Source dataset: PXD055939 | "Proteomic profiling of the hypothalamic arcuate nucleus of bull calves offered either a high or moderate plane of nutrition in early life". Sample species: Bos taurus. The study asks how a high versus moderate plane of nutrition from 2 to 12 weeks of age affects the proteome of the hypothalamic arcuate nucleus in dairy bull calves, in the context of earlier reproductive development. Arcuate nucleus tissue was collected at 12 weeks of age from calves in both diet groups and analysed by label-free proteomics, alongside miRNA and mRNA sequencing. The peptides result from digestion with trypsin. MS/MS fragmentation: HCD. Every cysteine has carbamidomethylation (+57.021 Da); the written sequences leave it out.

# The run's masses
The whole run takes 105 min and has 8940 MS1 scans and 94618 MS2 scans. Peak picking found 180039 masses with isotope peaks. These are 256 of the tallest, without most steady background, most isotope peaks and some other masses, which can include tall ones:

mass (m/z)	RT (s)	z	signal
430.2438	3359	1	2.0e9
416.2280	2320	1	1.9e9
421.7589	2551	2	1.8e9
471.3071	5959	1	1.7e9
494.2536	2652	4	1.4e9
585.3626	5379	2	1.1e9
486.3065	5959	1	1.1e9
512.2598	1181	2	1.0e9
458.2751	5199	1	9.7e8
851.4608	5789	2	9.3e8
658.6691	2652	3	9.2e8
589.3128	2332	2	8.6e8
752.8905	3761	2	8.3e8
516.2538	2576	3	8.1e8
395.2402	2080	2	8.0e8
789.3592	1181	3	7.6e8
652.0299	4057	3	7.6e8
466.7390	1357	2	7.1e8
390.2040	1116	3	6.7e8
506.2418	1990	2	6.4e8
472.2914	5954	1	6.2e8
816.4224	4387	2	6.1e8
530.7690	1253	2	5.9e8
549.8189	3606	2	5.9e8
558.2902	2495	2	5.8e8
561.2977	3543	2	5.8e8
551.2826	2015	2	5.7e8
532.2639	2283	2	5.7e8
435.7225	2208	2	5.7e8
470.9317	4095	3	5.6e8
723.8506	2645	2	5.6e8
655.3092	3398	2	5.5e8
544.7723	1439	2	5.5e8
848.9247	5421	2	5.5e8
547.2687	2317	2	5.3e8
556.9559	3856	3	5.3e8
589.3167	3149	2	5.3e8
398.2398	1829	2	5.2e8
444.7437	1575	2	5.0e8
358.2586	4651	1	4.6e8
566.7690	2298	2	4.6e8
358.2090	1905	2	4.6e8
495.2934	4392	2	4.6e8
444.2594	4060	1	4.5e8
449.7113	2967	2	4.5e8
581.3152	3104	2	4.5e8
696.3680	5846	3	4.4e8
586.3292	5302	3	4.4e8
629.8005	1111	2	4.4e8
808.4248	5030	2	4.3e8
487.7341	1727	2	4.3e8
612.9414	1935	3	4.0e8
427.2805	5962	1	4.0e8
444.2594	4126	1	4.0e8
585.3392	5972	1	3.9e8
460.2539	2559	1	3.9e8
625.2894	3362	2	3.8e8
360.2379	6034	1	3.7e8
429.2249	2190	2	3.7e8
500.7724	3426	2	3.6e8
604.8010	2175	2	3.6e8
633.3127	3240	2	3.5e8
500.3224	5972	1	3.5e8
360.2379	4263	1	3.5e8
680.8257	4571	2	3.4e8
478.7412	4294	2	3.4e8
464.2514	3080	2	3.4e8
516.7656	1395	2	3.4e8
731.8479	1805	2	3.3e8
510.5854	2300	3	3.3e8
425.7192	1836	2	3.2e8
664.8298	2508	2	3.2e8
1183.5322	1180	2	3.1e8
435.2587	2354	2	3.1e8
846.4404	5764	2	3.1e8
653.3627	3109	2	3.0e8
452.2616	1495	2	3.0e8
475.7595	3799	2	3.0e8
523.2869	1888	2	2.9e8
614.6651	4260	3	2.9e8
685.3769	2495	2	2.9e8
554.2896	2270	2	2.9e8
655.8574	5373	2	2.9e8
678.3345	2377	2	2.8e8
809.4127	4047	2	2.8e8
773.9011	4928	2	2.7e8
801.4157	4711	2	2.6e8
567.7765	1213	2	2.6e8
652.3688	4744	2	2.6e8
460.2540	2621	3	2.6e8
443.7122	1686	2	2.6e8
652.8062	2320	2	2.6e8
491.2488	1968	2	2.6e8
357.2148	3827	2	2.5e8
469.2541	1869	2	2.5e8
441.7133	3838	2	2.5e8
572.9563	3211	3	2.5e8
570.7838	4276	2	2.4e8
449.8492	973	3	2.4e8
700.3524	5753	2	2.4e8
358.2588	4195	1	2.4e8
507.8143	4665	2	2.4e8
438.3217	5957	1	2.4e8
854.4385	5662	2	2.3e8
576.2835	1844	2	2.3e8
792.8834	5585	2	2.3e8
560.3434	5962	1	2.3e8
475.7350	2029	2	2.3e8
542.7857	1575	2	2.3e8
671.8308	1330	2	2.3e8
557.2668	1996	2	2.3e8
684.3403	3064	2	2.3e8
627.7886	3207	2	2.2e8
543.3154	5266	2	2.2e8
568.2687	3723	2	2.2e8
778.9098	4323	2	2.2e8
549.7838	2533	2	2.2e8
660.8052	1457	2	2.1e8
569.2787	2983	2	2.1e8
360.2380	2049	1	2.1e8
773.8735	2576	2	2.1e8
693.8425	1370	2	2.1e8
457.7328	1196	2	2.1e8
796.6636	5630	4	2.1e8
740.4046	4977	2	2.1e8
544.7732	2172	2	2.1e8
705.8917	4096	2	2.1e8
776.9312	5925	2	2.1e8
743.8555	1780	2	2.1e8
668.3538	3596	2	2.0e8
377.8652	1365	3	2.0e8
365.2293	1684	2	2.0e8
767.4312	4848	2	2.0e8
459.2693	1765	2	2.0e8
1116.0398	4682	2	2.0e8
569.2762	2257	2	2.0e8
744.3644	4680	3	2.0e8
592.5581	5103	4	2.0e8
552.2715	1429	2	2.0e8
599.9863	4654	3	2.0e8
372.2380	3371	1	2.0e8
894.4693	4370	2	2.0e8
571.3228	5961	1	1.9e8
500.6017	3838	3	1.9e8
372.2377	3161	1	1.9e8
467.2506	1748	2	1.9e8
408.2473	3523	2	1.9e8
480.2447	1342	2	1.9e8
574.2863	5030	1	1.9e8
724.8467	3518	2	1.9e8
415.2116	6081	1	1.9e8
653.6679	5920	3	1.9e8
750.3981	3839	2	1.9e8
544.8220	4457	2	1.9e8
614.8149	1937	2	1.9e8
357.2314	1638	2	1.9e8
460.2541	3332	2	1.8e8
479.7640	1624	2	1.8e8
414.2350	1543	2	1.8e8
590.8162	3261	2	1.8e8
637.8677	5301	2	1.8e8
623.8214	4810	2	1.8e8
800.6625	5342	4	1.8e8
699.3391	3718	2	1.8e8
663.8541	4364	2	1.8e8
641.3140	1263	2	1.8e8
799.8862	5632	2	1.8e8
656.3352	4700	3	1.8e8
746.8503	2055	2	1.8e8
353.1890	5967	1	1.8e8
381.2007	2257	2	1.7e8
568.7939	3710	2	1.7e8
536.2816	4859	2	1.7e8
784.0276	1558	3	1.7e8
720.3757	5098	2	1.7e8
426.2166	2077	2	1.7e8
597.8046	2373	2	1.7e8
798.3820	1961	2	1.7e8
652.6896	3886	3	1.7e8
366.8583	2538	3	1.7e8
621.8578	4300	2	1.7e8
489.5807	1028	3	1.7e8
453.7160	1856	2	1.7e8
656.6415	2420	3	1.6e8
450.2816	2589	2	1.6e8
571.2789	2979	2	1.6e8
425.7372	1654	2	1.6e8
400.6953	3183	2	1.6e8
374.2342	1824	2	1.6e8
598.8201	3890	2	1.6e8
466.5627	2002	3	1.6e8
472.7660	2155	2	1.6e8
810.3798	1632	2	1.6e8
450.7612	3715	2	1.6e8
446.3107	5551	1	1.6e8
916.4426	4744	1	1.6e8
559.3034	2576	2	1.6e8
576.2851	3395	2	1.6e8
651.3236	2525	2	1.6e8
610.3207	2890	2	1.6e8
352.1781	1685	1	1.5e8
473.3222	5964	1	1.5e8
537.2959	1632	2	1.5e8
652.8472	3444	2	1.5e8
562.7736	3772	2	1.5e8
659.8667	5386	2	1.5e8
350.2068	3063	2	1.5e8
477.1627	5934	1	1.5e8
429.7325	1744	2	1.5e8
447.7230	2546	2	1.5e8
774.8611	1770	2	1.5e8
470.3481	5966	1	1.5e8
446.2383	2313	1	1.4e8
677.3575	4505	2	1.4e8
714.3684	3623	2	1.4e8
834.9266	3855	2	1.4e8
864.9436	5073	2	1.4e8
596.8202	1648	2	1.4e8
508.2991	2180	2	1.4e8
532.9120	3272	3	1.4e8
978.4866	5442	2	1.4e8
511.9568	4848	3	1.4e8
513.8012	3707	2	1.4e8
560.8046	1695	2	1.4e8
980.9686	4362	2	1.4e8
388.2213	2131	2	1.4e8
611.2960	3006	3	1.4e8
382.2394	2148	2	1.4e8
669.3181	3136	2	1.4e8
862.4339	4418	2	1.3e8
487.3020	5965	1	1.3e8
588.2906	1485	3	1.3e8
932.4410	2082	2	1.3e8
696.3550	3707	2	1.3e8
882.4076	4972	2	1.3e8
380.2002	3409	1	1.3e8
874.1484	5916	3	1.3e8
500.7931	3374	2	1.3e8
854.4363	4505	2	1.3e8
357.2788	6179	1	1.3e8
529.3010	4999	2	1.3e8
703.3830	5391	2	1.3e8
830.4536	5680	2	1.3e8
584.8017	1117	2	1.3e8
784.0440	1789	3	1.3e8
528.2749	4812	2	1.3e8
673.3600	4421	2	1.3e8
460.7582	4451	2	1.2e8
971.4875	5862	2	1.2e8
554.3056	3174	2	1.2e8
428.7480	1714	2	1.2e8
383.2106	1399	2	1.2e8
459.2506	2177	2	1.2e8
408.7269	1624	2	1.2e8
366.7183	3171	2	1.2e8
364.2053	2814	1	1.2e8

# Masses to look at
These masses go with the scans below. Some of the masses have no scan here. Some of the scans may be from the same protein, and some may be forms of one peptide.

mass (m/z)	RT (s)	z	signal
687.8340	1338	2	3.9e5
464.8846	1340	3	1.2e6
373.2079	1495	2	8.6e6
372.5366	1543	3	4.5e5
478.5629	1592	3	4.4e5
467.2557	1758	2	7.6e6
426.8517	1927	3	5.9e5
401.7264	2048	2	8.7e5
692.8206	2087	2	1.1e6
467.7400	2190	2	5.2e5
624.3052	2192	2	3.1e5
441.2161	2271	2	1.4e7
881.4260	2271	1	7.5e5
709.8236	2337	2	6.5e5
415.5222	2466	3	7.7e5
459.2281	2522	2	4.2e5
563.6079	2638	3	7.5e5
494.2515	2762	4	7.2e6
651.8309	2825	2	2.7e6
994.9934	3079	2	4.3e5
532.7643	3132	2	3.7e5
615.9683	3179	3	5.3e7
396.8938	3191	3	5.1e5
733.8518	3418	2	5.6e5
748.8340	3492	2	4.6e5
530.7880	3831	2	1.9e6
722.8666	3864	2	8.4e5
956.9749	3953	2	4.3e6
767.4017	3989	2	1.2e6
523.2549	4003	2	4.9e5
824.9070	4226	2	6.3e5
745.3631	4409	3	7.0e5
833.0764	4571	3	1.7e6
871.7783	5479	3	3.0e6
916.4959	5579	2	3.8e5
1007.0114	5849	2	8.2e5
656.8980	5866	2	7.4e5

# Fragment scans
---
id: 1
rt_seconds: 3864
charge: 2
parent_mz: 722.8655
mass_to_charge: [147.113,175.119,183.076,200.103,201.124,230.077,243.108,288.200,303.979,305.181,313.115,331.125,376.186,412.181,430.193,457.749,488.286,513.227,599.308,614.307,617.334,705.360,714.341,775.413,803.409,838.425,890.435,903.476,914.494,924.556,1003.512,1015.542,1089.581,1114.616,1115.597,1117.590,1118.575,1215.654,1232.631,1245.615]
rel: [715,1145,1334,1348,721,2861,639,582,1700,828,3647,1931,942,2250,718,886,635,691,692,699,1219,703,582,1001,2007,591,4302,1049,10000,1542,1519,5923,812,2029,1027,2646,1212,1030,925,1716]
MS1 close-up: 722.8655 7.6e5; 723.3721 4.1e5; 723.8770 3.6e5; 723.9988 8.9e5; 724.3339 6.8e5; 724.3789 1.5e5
Suggested sequence: NDTVTPAELSELR
Estimated confidence: highly likely, 90%
From: Phosphatidylinositol 4-kinase alpha (PI4KA, O02811)
Assignments:
175.119  y1
288.200  y2
914.494  y8
457.749  y8++
1015.542  y9
1114.616  y10
1215.654  y11
230.077  b2
331.125  b3
430.193  b4
313.115  b3-H2O
412.181  b4-H2O
513.227  b5-H2O
201.124  internal-TV

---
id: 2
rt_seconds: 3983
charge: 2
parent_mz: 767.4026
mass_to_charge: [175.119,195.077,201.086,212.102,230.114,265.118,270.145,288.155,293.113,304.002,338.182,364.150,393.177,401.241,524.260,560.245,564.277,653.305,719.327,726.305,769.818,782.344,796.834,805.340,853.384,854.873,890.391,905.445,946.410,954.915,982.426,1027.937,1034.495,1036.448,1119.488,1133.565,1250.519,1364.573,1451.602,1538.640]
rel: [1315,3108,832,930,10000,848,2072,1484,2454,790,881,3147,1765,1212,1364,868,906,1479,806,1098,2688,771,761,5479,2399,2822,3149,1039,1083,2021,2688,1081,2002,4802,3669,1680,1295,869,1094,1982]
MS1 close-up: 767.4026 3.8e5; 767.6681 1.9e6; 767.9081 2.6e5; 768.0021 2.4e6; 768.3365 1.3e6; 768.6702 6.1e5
Suggested sequence: SSLLVENQVLM[Oxidation]ER
Estimated confidence: highly likely, 90%
From: Hook microtubule tethering protein 3 (HOOK3, A0A3Q1LF92)
Assignments:
175.119  y1
564.277  y4
905.445  y7
1034.495  y8
1133.565  y9
288.155  b3
401.241  b4
270.145  b3-H2O
Apparently also in the isolation window: TQYEAVASSNMHEAEEWYR/3 at m/z 767.67, with b2 230.114, y2 338.182, b3 393.177, y3 524.260, y4 653.305, y5 782.344, y6 853.384, y7 982.426, y8 1119.488, y10 1364.573, y11 1451.602, y12 1538.640

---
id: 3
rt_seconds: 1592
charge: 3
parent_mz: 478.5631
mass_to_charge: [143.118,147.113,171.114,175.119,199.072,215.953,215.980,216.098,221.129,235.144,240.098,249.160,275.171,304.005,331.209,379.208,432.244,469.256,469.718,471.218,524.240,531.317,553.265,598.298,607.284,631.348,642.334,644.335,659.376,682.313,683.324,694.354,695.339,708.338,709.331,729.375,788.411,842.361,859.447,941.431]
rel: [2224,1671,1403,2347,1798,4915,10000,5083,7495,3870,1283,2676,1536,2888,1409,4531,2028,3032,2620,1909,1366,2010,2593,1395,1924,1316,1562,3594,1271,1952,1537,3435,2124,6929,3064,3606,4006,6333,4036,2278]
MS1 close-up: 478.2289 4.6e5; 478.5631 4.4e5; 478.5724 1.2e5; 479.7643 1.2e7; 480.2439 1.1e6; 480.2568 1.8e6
Suggested sequence: TNIYVDEEGHQK via the M+1 peak
Estimated confidence: almost certain, 99%
From: Phosphatidylinositol 4-kinase alpha (PI4KA, O02811)
Assignments:
147.113  y1
275.171  y2
469.256  y4
598.298  y5
842.361  y7
941.431  y8
471.218  y8++
216.098  b2
709.331  y6-H2O
199.072  b2-NH3

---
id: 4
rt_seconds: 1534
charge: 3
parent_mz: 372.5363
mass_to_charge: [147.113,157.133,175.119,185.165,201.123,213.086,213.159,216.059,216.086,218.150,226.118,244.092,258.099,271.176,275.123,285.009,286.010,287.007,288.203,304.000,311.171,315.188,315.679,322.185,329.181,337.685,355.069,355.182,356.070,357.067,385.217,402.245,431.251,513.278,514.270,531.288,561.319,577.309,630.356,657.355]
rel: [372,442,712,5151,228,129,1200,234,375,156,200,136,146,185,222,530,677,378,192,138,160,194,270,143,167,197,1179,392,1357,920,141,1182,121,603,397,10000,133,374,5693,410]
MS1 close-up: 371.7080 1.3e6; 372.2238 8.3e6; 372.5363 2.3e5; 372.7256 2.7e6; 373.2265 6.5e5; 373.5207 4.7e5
Suggested sequence: AIHHPNVAEK
Estimated confidence: less likely, 20%
Competing matches: VLEDQQNIR via the M+1 peak [less likely, 15%]
The fragments do not clearly separate these candidates.
From: Protease 1 (P15636, Achromobacter lyticus), a common contaminant, if the peptide is right
Assignments (best match):
147.113  y1
657.355  y6
329.181  y6++
322.185  b3
514.270  y9-NH3++
157.133  a2

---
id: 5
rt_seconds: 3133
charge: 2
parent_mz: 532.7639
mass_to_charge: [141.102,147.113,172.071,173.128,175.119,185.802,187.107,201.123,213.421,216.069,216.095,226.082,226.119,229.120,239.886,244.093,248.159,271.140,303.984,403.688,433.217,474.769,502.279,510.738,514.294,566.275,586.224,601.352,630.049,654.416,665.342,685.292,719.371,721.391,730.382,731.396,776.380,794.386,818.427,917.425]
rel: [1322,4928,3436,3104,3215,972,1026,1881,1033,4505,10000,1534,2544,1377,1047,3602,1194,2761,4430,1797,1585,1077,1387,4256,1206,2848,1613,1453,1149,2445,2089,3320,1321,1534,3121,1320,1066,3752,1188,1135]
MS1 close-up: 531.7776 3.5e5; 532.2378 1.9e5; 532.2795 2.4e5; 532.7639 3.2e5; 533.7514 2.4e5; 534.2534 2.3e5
Suggested sequence: NGVEVPFM[Oxidation]R
Estimated confidence: almost certain, 99%
From: Phosphatidylinositol 4-kinase alpha (PI4KA, O02811)
Assignments:
175.119  y1
566.275  y4
665.342  y5
794.386  y6
172.071  b2
271.140  b3
502.279  y4-CH4SO
730.382  y6-CH4SO
776.380  y6-H2O

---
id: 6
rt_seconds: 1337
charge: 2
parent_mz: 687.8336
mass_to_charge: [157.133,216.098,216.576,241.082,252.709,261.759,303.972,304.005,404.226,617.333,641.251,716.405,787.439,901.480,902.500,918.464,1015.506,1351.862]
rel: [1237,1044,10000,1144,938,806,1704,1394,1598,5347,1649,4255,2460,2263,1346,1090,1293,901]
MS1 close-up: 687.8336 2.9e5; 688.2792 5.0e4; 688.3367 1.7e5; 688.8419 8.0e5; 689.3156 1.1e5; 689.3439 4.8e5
Suggested sequence: EETNNAVNVQTR
Estimated confidence: highly likely, 90%
From: threonine--tRNA ligase (TARS3, A0AAA9SG37)
Assignments:
404.226  y3
617.333  y5
716.405  y6
787.439  y7
901.480  y8
241.082  b2-H2O
641.251  b6-H2O
216.098  internal-TN

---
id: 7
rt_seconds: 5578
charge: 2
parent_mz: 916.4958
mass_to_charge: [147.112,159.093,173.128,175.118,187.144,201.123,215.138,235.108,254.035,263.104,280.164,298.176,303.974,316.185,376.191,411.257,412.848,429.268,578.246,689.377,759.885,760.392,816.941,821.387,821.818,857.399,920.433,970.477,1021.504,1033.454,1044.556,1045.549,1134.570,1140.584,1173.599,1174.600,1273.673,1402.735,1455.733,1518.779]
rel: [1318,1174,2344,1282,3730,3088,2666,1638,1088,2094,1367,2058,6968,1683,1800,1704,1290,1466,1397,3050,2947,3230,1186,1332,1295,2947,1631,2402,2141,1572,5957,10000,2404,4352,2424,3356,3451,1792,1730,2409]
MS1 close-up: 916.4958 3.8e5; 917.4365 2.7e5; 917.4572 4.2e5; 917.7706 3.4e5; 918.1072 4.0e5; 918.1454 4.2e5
Suggested sequence: SILPSSLLTVCQEGSLK
Estimated confidence: almost certain, 99%
From: Phosphatidylinositol 4-kinase alpha (PI4KA, O02811)
Assignments:
147.112  y1
821.387  y7
920.433  y8
1021.504  y9
1134.570  y10
1518.779  y14
759.885  y14++
201.123  b2
411.257  b4
173.128  a2
280.164  internal-LPS-H2O
298.176  internal-LPS
760.392  y14++ M+1

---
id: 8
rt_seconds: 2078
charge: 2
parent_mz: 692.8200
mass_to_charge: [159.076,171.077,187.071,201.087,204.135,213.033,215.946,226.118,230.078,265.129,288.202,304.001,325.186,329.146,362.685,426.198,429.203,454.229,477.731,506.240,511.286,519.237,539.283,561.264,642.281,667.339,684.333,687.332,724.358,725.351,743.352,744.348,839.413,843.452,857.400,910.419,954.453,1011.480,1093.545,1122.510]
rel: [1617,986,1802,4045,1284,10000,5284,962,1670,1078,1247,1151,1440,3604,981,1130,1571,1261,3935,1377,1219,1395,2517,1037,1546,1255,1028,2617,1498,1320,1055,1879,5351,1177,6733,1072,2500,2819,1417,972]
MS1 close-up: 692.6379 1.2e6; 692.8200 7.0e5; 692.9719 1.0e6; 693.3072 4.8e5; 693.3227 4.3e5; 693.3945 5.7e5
Suggested sequence: NDVAGGQPQVEAEA
Estimated confidence: about even, 60%
From: Peptidyl-prolyl cis-trans isomerase FKBP4 (FKBP4, Q9TRY0), if the peptide is right
Assignments:
743.352  y7
230.078  b2
329.146  b3
642.281  b7
201.087  y2-H2O
725.351  y7-H2O
910.419  y9-H2O

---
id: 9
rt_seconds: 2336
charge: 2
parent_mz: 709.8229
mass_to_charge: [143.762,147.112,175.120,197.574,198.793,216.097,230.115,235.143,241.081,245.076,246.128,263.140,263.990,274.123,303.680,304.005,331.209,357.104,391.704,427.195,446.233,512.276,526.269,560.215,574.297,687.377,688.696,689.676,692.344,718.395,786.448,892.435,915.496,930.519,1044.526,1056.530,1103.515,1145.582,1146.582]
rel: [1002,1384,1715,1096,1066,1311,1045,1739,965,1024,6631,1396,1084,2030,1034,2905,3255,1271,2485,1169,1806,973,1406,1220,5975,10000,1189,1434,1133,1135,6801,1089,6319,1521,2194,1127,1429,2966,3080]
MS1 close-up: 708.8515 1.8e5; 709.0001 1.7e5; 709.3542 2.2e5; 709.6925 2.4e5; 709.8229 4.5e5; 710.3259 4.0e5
Suggested sequence: GDSDEEVIQDGVR
Estimated confidence: almost certain, 99%
From: Iron-sulfur cluster assembly 1 homolog, mitochondrial (ISCA1, Q3SZG8)
Assignments:
175.120  y1
331.209  y3
446.233  y4
574.297  y5
687.377  y6
786.448  y7
915.496  y8
1044.526  y9
357.104  b4-H2O
245.076  internal-DE

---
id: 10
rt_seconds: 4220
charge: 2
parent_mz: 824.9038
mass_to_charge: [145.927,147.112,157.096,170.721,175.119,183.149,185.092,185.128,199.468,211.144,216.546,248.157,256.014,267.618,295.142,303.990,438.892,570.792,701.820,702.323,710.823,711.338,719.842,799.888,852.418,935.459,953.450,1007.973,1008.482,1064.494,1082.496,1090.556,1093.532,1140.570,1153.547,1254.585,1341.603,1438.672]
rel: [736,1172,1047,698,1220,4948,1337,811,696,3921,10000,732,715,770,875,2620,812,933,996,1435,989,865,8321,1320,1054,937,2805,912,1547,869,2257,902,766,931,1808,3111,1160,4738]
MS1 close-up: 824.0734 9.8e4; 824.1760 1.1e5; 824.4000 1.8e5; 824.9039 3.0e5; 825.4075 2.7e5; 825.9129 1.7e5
Suggested sequence: PLPSTAETDFDNLTK
Estimated confidence: almost certain, 99%
From: Tax1-binding protein 1 homolog (TAX1BP1, Q2KJE0)
Assignments:
147.112  y1
248.157  y2
852.418  y7
953.450  y8
1082.496  y9
1153.547  y10
1254.585  y11
1341.603  y12
1438.672  y13
719.842  y13++
211.144  b2
935.459  y8-H2O
1064.494  y9-H2O
710.823  y13-H2O++
711.338  y13-NH3++
183.149  a2
157.096  internal-PS-CO
185.092  internal-PS

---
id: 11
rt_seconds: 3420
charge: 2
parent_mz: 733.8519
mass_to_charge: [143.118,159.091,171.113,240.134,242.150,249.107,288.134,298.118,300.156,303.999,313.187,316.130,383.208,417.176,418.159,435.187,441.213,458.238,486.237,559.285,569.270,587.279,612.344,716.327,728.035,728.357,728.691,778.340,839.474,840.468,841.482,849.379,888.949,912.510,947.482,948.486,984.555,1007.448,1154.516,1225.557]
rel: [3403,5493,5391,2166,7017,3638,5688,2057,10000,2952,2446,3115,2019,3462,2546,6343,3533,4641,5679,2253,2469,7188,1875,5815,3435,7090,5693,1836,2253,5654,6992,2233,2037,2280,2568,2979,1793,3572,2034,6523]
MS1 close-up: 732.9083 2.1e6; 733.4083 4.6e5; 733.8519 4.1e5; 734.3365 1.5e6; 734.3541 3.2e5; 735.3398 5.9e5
Suggested sequence: LQAFSAAIENCN[Deamidated]K
Estimated confidence: about even, 60%
Competing matches: LQAFSAAIEN[Deamidated]CNK [less likely, 25%]
Too few site-determining ions to place the modification firmly.
From: Peptidyl-prolyl cis-trans isomerase FKBP4 (FKBP4, Q9TRY0)
Assignments (best match):
778.340  y6
849.379  y7
1007.448  y9
1154.516  y10
1225.557  y11
242.150  b2
313.187  b3

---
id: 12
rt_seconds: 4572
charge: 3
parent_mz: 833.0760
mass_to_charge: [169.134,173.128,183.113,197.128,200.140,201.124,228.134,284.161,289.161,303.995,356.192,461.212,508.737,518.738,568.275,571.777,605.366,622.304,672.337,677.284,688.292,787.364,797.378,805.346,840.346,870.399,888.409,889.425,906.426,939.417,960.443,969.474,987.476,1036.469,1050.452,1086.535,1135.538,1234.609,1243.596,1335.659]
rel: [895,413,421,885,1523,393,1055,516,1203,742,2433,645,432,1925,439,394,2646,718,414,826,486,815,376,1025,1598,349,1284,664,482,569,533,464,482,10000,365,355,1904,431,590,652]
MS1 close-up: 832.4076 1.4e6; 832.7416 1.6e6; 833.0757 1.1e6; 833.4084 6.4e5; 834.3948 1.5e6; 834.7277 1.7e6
Suggested sequence: no reliable match

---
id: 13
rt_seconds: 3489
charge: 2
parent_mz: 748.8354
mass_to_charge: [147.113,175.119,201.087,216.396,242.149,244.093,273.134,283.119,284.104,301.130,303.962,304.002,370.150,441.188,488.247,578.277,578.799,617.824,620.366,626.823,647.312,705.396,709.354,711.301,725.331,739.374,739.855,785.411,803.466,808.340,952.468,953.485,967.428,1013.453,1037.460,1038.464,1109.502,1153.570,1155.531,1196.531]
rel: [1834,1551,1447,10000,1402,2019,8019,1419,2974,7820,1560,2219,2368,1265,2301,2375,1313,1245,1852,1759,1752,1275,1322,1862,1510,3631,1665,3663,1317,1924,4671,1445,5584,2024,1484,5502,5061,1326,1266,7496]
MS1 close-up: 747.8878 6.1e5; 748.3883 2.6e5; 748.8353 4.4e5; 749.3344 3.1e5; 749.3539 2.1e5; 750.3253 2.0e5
Suggested sequence: NWSAAGNAFCQ[Deamidated]AAK
Estimated confidence: more likely than not, 75%
Competing matches: NWSAAGN[Deamidated]AFCQAAK [less likely, 10%]
Too few site-determining ions to place the modification firmly.
From: Beta-soluble NSF attachment protein (NAPB, P81126)
Assignments (best match):
147.113  y1
725.331  y6
967.428  y9
1038.464  y10
1109.502  y11
1196.531  y12
301.130  b2
283.119  b2-H2O
284.104  b2-NH3
370.150  b3-H2O
441.188  b4-H2O
273.134  a2
201.087  internal-Q[Deamidated]A

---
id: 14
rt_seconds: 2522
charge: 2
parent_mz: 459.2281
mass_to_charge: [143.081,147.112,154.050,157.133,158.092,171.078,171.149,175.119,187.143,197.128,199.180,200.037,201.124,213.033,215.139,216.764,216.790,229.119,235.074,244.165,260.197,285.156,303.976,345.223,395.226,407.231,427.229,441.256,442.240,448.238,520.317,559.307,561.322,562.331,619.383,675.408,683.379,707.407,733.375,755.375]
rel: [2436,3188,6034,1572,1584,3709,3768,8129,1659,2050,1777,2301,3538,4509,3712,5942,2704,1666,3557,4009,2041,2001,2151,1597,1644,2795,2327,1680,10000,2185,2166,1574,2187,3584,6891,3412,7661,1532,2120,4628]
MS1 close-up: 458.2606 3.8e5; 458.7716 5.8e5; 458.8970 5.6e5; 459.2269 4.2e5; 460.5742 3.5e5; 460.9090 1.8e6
Suggested sequence: SM[Oxidation]YLM[Oxidation]IK
Estimated confidence: almost certain, 99%
From: Dehydrogenase/reductase SDR family member 6 (BDH2, Q3T046)
Assignments:
147.112  y1
260.197  y2
407.231  y3
520.317  y4
683.379  y5
235.074  b2
619.383  y5-CH4SO
171.078  b2-CH4SO
427.229  parent-CH4SO++

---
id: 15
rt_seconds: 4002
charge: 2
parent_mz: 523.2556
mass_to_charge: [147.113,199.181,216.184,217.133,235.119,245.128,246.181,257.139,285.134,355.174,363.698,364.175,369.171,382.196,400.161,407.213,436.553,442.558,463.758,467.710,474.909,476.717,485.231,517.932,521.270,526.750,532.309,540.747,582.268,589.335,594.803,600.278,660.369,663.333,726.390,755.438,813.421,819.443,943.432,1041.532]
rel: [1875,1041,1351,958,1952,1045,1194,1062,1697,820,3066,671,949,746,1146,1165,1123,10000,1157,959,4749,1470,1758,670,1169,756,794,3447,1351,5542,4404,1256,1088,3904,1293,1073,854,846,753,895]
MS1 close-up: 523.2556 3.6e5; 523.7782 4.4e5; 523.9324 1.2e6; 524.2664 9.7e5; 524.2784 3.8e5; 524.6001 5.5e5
Suggested sequence: FGLFSAEM[Oxidation]K
Estimated confidence: about even, 60%
From: Phosphatidylinositol 4-kinase alpha (PI4KA, O02811), if the peptide is right
Assignments:
147.113  y1

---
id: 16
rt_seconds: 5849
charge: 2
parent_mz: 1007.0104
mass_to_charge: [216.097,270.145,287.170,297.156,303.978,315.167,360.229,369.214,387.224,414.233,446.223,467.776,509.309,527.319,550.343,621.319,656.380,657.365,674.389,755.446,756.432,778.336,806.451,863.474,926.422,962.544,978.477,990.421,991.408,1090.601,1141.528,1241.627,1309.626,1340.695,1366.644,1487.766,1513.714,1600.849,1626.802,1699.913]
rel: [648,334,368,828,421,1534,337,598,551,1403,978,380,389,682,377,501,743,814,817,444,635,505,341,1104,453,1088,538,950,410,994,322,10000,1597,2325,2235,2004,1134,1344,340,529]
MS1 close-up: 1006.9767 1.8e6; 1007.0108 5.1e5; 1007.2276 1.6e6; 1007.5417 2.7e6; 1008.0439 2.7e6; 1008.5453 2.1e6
Suggested sequence: ISSVLFGPAYTCLEAATGR
Estimated confidence: highly likely, 90%
From: Aminopeptidase B (AP-B, A2T1U6)
Assignments:
978.477  y9
1141.528  y10
1309.626  y12
1366.644  y13
1513.714  y14
1626.802  y15
387.224  b4
270.145  b3-H2O
369.214  b4-H2O
Apparently also in the isolation window: NTVVLFVPQQEAWVVER/2 at m/z 1007.54, with b2 216.097, b3 315.167, b4 414.233, b5 527.319, b6 674.389, y10 1241.627, y11 1340.695, y12 1487.766, y13 1600.849, y14 1699.913

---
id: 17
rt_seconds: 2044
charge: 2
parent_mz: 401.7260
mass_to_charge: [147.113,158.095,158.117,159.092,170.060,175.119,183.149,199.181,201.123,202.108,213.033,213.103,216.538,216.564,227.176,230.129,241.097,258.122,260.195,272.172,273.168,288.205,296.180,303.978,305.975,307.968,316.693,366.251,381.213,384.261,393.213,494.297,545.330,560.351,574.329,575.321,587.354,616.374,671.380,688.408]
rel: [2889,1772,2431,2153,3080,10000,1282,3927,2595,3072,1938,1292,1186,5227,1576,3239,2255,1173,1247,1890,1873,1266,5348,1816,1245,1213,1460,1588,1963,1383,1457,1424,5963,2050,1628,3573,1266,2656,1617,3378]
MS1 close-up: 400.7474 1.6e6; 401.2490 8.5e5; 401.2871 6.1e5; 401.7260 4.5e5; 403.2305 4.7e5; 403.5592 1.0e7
Suggested sequence: WAPTVTK
Estimated confidence: highly likely, 90%
From: Phosphatidylinositol 4-kinase alpha (PI4KA, O02811)
Assignments:
147.113  y1
545.330  y5
273.168  y5++
616.374  y6
258.122  b2
230.129  a2
393.213  parent-NH3++
159.092  imm(W)

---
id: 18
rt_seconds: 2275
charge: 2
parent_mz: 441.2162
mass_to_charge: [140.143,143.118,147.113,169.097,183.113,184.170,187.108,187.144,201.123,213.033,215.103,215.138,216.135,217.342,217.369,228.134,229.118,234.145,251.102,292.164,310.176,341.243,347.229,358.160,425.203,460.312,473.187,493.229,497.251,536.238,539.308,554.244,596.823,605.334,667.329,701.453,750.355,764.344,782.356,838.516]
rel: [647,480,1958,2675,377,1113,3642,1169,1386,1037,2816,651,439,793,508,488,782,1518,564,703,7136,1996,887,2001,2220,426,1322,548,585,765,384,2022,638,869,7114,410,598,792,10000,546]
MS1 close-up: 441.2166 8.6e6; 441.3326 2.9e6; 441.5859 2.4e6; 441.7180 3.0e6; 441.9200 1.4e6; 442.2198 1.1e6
Suggested sequence: VDLEDYK
Estimated confidence: almost certain, 99%
From: Fibrinogen alpha chain (FGA, P02672)
Assignments:
147.113  y1
310.176  y2
425.203  y3
554.244  y4
667.329  y5
782.356  y6
215.103  b2
292.164  y2-H2O
536.238  y4-H2O
764.344  y6-H2O
187.108  a2
201.123  internal-DL-CO
229.118  internal-DL
358.160  internal-DLE
473.187  internal-DLED
Apparently also in the isolation window: LNEQHQLILSK/3 at m/z 441.59, with b2 228.134, y2 234.145, y3 347.229, y4 460.312, y6 701.453, b6 750.355, y7 838.516

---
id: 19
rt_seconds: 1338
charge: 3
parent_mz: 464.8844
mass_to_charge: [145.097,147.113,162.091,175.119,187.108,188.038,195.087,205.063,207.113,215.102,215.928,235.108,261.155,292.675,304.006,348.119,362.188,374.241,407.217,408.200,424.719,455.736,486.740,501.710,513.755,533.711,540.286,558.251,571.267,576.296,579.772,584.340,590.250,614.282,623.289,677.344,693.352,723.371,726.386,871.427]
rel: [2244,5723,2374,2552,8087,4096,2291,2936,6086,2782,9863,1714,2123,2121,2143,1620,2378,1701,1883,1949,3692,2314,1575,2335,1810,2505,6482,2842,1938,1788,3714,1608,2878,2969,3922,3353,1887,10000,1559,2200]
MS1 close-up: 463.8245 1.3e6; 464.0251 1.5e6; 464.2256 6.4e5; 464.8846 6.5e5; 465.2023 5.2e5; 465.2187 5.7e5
Suggested sequence: FSDATGHTSDLNK
Estimated confidence: almost certain, 99%
From: Phosphatidylinositol 4-kinase alpha (PI4KA, O02811)
Assignments:
147.113  y1
261.155  y2
374.241  y3
576.296  y5
677.344  y6
871.427  y8
486.740  y9++
579.772  y11++
623.289  y12++
235.108  b2
614.282  y12-H2O++
207.113  a2

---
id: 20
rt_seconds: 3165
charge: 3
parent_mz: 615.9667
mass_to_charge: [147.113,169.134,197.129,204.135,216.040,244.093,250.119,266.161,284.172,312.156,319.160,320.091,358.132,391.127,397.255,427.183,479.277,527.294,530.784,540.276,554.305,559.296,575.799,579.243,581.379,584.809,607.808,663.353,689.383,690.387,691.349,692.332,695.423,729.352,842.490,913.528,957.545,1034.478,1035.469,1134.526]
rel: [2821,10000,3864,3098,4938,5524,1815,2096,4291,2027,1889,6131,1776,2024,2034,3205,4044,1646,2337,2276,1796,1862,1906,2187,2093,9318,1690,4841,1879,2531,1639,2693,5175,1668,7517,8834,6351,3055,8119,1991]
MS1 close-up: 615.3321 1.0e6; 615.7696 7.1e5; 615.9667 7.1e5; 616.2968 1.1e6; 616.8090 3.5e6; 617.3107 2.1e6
Suggested sequence: DQNYPGAIAIHHPNVAE
Estimated confidence: about even, 50%
From: Protease 1 (P15636, Achromobacter lyticus), a common contaminant, if the peptide is right
Assignments:
663.353  y13++
244.093  b2
358.132  b3

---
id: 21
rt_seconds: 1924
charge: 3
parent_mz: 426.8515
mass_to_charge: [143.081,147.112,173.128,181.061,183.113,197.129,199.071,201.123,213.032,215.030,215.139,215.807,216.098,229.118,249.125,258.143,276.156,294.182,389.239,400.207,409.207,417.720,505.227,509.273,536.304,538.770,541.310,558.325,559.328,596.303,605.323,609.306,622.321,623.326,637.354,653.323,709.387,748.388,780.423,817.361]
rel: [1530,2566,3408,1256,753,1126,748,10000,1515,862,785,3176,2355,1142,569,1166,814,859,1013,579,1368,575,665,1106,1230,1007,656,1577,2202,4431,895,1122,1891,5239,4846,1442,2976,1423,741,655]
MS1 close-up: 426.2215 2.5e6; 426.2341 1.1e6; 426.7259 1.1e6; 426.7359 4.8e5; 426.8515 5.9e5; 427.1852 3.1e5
Suggested sequence: GDECEFLGHSK
Estimated confidence: highly likely, 90%
From: Elongation factor Tu, mitochondrial (TUFM, P49410)
Assignments:
147.112  y1
541.310  y5
409.207  y7++
400.207  y7-H2O++

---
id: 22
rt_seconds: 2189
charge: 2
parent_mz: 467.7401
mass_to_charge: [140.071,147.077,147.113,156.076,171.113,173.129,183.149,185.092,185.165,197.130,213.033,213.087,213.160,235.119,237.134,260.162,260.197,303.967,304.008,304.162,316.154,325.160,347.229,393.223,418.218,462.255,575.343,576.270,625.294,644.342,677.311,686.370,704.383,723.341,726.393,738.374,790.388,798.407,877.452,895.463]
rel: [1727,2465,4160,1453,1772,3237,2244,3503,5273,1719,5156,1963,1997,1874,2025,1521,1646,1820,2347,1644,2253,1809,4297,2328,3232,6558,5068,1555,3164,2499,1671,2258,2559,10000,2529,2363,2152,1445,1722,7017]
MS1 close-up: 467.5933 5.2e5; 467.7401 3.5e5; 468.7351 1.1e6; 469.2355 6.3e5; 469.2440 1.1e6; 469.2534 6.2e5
Suggested sequence: ETELDSLK
Estimated confidence: almost certain, 99%
From: Tax1-binding protein 1 homolog (TAX1BP1, Q2KJE0)
Assignments:
147.113  y1
260.197  y2
347.229  y3
462.255  y4
575.343  y5
704.383  y6
686.370  y6-H2O
213.087  b2-H2O

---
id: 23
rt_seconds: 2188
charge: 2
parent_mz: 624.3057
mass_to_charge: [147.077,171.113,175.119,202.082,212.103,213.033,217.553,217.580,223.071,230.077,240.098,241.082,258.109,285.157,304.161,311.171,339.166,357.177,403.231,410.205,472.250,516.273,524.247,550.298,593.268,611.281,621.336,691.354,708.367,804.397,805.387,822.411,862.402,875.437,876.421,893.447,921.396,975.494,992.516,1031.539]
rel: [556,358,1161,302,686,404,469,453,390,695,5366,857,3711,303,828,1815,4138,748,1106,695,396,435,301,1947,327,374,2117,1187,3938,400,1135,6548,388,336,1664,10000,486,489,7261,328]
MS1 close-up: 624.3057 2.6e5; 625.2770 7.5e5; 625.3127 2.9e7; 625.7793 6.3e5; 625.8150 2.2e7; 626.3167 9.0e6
Suggested sequence: AGGDGGYVVPEAR
Estimated confidence: about even, 60%
Competing matches: RADRHSDFSR via the M+1 peak [less likely, 20%]
The fragments do not clearly separate these candidates.
From: Testis-specific Y-encoded-like protein 1 (TSPYL1, Q0P5N2), if the peptide is right
Assignments (best match):
175.119  y1
472.250  y4

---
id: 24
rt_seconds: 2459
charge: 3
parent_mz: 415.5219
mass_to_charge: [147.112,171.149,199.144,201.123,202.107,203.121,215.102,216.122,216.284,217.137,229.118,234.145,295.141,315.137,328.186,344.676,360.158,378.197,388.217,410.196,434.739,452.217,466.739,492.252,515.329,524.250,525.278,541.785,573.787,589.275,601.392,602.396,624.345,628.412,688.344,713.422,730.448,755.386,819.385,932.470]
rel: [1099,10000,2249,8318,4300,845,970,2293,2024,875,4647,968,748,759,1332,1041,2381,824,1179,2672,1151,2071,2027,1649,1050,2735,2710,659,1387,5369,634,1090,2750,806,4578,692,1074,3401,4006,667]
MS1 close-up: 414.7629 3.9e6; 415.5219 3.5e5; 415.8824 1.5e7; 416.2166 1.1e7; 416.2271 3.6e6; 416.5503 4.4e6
Suggested sequence: no confident match
Seems to contain ions of: VVDLMVHM[Oxidation]ASK/3 at m/z 415.88, with y1 147.112, b2 199.144, y2 234.145, y4 452.217, y5 589.275, y6 688.344, y7 819.385, y8 932.470

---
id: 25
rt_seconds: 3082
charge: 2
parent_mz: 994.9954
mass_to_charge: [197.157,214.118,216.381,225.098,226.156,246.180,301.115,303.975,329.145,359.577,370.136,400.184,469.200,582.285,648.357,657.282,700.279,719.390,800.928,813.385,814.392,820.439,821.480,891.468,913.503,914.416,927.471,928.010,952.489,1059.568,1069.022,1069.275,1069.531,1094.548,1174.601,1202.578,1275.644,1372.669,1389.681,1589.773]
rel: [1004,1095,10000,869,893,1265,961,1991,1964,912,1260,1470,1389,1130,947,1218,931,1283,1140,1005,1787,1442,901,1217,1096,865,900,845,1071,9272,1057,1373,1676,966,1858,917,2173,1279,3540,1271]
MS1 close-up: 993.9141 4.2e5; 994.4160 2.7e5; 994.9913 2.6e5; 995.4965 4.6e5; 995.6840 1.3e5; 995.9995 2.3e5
Suggested sequence: VNDASINTDPAATASTVDVK
Estimated confidence: almost certain, 99%
From: Tax1-binding protein 1 homolog (TAX1BP1, Q2KJE0)
Assignments:
246.180  y2
648.357  y6
719.390  y7
820.439  y8
891.468  y9
1059.568  y11
1174.601  y12
1275.644  y13
1389.681  y14
1589.773  y16
214.118  b2
329.145  b3
400.184  b4
1372.669  y14-NH3
469.200  b5-H2O
582.285  b6-H2O
301.115  internal-NDA

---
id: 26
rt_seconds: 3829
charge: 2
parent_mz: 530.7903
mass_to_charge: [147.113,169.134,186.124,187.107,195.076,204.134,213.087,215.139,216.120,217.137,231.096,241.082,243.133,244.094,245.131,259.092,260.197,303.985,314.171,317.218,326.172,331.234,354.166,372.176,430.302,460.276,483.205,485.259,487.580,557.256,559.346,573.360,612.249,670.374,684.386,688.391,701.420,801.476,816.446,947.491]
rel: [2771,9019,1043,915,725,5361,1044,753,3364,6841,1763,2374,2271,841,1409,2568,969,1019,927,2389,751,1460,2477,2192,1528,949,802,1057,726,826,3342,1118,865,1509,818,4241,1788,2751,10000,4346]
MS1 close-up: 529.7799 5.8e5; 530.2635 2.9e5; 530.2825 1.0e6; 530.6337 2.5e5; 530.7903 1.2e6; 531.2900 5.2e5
Suggested sequence: LMDQLEALK
Estimated confidence: almost certain, 99%
From: Vacuolar protein sorting-associated protein VTA1 homolog (VTA1, Q32L63)
Assignments:
147.113  y1
260.197  y2
331.234  y3
460.276  y4
573.360  y5
701.420  y6
816.446  y7
947.491  y8
245.131  b2
684.386  y6-NH3
217.137  a2
314.171  internal-LEA

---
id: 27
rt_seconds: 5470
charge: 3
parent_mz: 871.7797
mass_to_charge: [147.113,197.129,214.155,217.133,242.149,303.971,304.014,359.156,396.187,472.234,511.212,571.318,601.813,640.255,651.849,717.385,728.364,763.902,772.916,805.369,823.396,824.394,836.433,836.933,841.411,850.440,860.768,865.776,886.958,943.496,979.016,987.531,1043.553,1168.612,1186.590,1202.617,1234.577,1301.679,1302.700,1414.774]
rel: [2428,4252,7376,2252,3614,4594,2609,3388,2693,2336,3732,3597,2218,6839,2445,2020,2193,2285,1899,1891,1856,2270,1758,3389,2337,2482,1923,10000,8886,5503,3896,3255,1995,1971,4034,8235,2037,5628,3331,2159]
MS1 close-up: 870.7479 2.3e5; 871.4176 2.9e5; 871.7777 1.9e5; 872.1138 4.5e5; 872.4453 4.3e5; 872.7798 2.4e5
Suggested sequence: QLGDNEAITQEIVGSAHLENYALK
Estimated confidence: highly likely, 90%
From: Vacuolar protein sorting-associated protein VTA1 homolog (VTA1, Q32L63)
Assignments:
147.113  y1
987.531  y8
1202.617  y11
601.813  y11++
1301.679  y12
1414.774  y13
836.433  y15++
886.958  y16++
943.496  y17++
979.016  y18++
1043.553  y19++
1186.590  y22++
242.149  b2
841.411  b8
763.902  y14-NH3++
396.187  b4-H2O
511.212  b5-NH3
640.255  b6-NH3
823.396  b8-H2O
824.394  b8-NH3
214.155  a2
865.776  parent-H2O+++
359.156  internal-TQE
836.933  y15++ M+1

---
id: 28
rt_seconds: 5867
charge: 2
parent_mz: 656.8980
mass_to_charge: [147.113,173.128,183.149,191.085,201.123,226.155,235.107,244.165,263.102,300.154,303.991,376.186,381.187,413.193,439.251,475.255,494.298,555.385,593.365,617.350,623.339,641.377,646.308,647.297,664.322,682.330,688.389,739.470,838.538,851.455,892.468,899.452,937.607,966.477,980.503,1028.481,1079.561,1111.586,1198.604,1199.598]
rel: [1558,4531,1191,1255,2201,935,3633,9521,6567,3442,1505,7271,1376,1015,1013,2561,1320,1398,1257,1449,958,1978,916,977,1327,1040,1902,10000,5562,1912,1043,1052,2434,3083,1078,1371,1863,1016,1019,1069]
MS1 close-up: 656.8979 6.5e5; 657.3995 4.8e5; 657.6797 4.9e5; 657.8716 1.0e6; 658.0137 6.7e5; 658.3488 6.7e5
Suggested sequence: DFLVVPSPVLVK
Estimated confidence: almost certain, 99%
From: Phosphatidylinositol 4-kinase alpha (PI4KA, O02811)
Assignments:
147.113  y1
555.385  y5
739.470  y7
838.538  y8
937.607  y9
263.102  b2
376.186  b3
475.255  b4
235.107  a2
494.298  internal-PSPVL
593.365  internal-PSPVLV
Apparently also in the isolation window: QHFPATPLLDYALEVEK/3 at m/z 657.68, with b3 413.193, y5 617.350, b6 682.330, y6 688.389, y7 851.455, b8 892.468, y8 966.477, y9 1079.561

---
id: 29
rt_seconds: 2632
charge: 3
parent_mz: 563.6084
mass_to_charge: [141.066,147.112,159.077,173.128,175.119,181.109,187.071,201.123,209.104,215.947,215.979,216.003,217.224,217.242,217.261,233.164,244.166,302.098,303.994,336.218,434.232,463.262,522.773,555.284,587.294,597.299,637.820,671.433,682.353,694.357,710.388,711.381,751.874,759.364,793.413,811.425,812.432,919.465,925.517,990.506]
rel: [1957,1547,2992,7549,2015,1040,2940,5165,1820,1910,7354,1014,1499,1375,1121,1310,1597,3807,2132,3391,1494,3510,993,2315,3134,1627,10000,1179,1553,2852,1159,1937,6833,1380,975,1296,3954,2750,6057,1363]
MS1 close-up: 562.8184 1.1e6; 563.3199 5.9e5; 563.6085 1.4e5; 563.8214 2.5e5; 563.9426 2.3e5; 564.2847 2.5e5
Suggested sequence: GEDLTEEEDGGIIRR
Estimated confidence: almost certain, 99%
From: Peptidyl-prolyl cis-trans isomerase FKBP4 (FKBP4, Q9TRY0)
Assignments:
175.119  y1
671.433  y6
336.218  y6++
522.773  y9++
587.294  y10++
637.820  y11++
694.357  y12++
751.874  y13++
187.071  b2
302.098  b3
159.077  a2

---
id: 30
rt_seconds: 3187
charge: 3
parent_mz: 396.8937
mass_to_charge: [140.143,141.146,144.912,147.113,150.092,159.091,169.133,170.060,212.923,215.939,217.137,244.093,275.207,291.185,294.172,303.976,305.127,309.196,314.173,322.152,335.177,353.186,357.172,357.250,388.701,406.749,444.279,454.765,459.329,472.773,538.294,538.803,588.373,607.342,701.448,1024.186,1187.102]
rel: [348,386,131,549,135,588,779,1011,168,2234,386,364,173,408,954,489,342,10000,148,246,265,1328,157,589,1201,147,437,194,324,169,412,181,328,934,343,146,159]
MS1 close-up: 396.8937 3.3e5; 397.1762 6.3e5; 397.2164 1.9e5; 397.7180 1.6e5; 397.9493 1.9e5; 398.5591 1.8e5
Against scan 26, the neutral mass is about 128.09 Da heavier. The peaks in common include scan 26's y1. Shifted by that mass: scan 26's y3 to 459.329 (y4 here), y4 to 588.373 (y5 here), y5 to 701.448 (y6 here).
Suggested sequence: LMDQLEALKK
Estimated confidence: highly likely, 90%
From: Vacuolar protein sorting-associated protein VTA1 homolog (VTA1, Q32L63)
Assignments:
147.113  y1
275.207  y2
459.329  y4
588.373  y5
701.448  y6
472.773  y8++
538.294  y9++
406.749  y7-NH3++
217.137  a2

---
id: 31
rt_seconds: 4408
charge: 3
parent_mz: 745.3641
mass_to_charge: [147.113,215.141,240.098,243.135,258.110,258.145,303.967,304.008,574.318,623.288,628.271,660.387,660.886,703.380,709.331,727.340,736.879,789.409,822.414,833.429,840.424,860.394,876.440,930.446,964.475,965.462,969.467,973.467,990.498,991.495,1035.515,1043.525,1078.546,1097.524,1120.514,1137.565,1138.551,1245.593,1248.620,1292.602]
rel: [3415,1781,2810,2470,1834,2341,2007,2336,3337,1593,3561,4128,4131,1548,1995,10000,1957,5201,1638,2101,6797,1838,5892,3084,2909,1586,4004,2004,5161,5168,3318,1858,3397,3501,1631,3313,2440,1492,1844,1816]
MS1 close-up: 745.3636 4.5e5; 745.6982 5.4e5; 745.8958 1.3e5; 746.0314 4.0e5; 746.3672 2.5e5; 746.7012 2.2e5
Suggested sequence: EVHDFVLEQFNSSQGELQK
Estimated confidence: almost certain, 99%
From: Phosphatidylinositol 4-kinase alpha (PI4KA, O02811)
Assignments:
147.113  y1
574.318  y5
789.409  y7
876.440  y8
628.271  b5
727.340  b6
840.424  b7
969.467  b8
1097.524  b9
258.145  y2-NH3
709.331  b6-H2O
822.414  b7-H2O
215.141  internal-LE-CO
240.098  internal-EQ-H2O
243.135  internal-LE
258.110  internal-EQ

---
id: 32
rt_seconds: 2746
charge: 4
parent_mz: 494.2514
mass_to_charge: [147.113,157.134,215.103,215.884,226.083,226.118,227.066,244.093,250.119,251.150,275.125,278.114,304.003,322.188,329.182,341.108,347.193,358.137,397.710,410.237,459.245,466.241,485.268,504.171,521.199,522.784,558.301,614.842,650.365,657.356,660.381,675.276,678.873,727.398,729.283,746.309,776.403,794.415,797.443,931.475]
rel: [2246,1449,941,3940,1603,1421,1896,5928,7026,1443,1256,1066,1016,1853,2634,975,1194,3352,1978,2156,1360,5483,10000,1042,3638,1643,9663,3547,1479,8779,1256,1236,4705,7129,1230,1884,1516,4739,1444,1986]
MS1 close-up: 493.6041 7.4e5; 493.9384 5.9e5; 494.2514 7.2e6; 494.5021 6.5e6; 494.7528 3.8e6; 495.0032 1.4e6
Suggested sequence: DQNYPGAIAIHHPNVAEK
Estimated confidence: almost certain, 99%
From: Protease 1 (P15636, Achromobacter lyticus), a common contaminant
Assignments:
147.113  y1
347.193  y3
657.356  y6
329.182  y6++
794.415  y7
397.710  y7++
931.475  y8
466.241  y8++
522.784  y9++
558.301  y10++
614.842  y11++
650.365  y12++
678.873  y13++
727.398  y14++
485.268  y14+++
244.093  b2
358.137  b3
521.199  b4
675.276  b6
746.309  b7
776.403  y7-H2O
226.083  b2-H2O
227.066  b2-NH3
341.108  b3-NH3
504.171  b4-NH3
729.283  b7-NH3
226.118  internal-PGA
250.119  internal-NY-CO
251.150  internal-IH
275.125  internal-HH
278.114  internal-NY
322.188  internal-AIH
410.237  internal-PGAIA
459.245  internal-AIHH

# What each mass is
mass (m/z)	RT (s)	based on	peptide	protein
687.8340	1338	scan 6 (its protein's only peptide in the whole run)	EETNNAVNVQTR	TARS3 (rests on one peptide)
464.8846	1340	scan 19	FSDATGHTSDLNK	PI4KA
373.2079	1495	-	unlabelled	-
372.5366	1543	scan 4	AIHHPNVAEK (only a guess)	Protease 1 (P15636) of Achromobacter lyticus, a contaminant, if the peptide is right
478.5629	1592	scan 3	TNIYVDEEGHQK via the M+1 peak	PI4KA
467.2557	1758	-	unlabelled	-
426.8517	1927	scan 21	GDECEFLGHSK	TUFM
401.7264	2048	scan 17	WAPTVTK	PI4KA
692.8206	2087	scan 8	NDVAGGQPQVEAEA (uncertain)	FKBP4, if the peptide is right
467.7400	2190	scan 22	ETELDSLK	TAX1BP1
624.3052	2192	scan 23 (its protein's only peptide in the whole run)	AGGDGGYVVPEAR (uncertain)	TSPYL1, if the peptide is right (rests on one peptide)
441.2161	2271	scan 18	VDLEDYK	FGA
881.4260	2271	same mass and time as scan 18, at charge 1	VDLEDYK	FGA
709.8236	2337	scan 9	GDSDEEVIQDGVR	ISCA1
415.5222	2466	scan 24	unlabelled	-
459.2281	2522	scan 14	SM[Oxidation]YLM[Oxidation]IK	BDH2
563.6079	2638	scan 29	GEDLTEEEDGGIIRR	FKBP4
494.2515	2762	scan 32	DQNYPGAIAIHHPNVAEK	Protease 1 (P15636) of Achromobacter lyticus, a contaminant
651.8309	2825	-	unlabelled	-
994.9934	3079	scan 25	VNDASINTDPAATASTVDVK	TAX1BP1
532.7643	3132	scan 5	NGVEVPFM[Oxidation]R	PI4KA
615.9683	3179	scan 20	DQNYPGAIAIHHPNVAE (only a guess)	Protease 1 (P15636) of Achromobacter lyticus, a contaminant, if the peptide is right
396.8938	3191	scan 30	LMDQLEALKK	VTA1
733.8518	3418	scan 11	LQAFSAAIENCN[Deamidated]K (site uncertain)	FKBP4
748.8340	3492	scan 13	NWSAAGNAFCQ[Deamidated]AAK (site uncertain)	NAPB
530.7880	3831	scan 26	LMDQLEALK	VTA1
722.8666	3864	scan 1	NDTVTPAELSELR	PI4KA
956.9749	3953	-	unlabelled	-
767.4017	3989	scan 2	SSLLVENQVLM[Oxidation]ER	HOOK3
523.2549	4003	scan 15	FGLFSAEM[Oxidation]K (uncertain)	PI4KA, if the peptide is right
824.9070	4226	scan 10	PLPSTAETDFDNLTK	TAX1BP1
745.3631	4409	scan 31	EVHDFVLEQFNSSQGELQK	PI4KA
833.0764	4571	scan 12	unlabelled	-
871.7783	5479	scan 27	QLGDNEAITQEIVGSAHLENYALK	VTA1
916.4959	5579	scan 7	SILPSSLLTVCQEGSLK	PI4KA
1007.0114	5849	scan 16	ISSVLFGPAYTCLEAATGR	AP-B
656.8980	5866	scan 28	DFLVVPSPVLVK	PI4KA

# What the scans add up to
- Scans 1, 3, 5, 7, 17, 19, 28 and 31: 8 peptides of Phosphatidylinositol 4-kinase alpha (PI4KA, O02811). These scans cover residues 236-252, 398-416, 509-520, 853-865, 1071-1077, 1159-1171, 1242-1250 and 1693-1704 of its 2102 residues. Scan 15 may belong here too.
- Scans 10, 22 and 25: 3 peptides of Tax1-binding protein 1 homolog (TAX1BP1, Q2KJE0). These scans cover residues 249-256 and 487-521 of its 817 residues.
- Scans 11 and 29: 2 peptides of Peptidyl-prolyl cis-trans isomerase FKBP4 (FKBP4, Q9TRY0). These scans cover residues 139-153 and 332-344 of its 459 residues. Scan 8 may belong here too.
- Scans 26, 27 and 30: 3 peptides of Vacuolar protein sorting-associated protein VTA1 homolog (VTA1, Q32L63). These scans cover residues 63-96 of its 307 residues.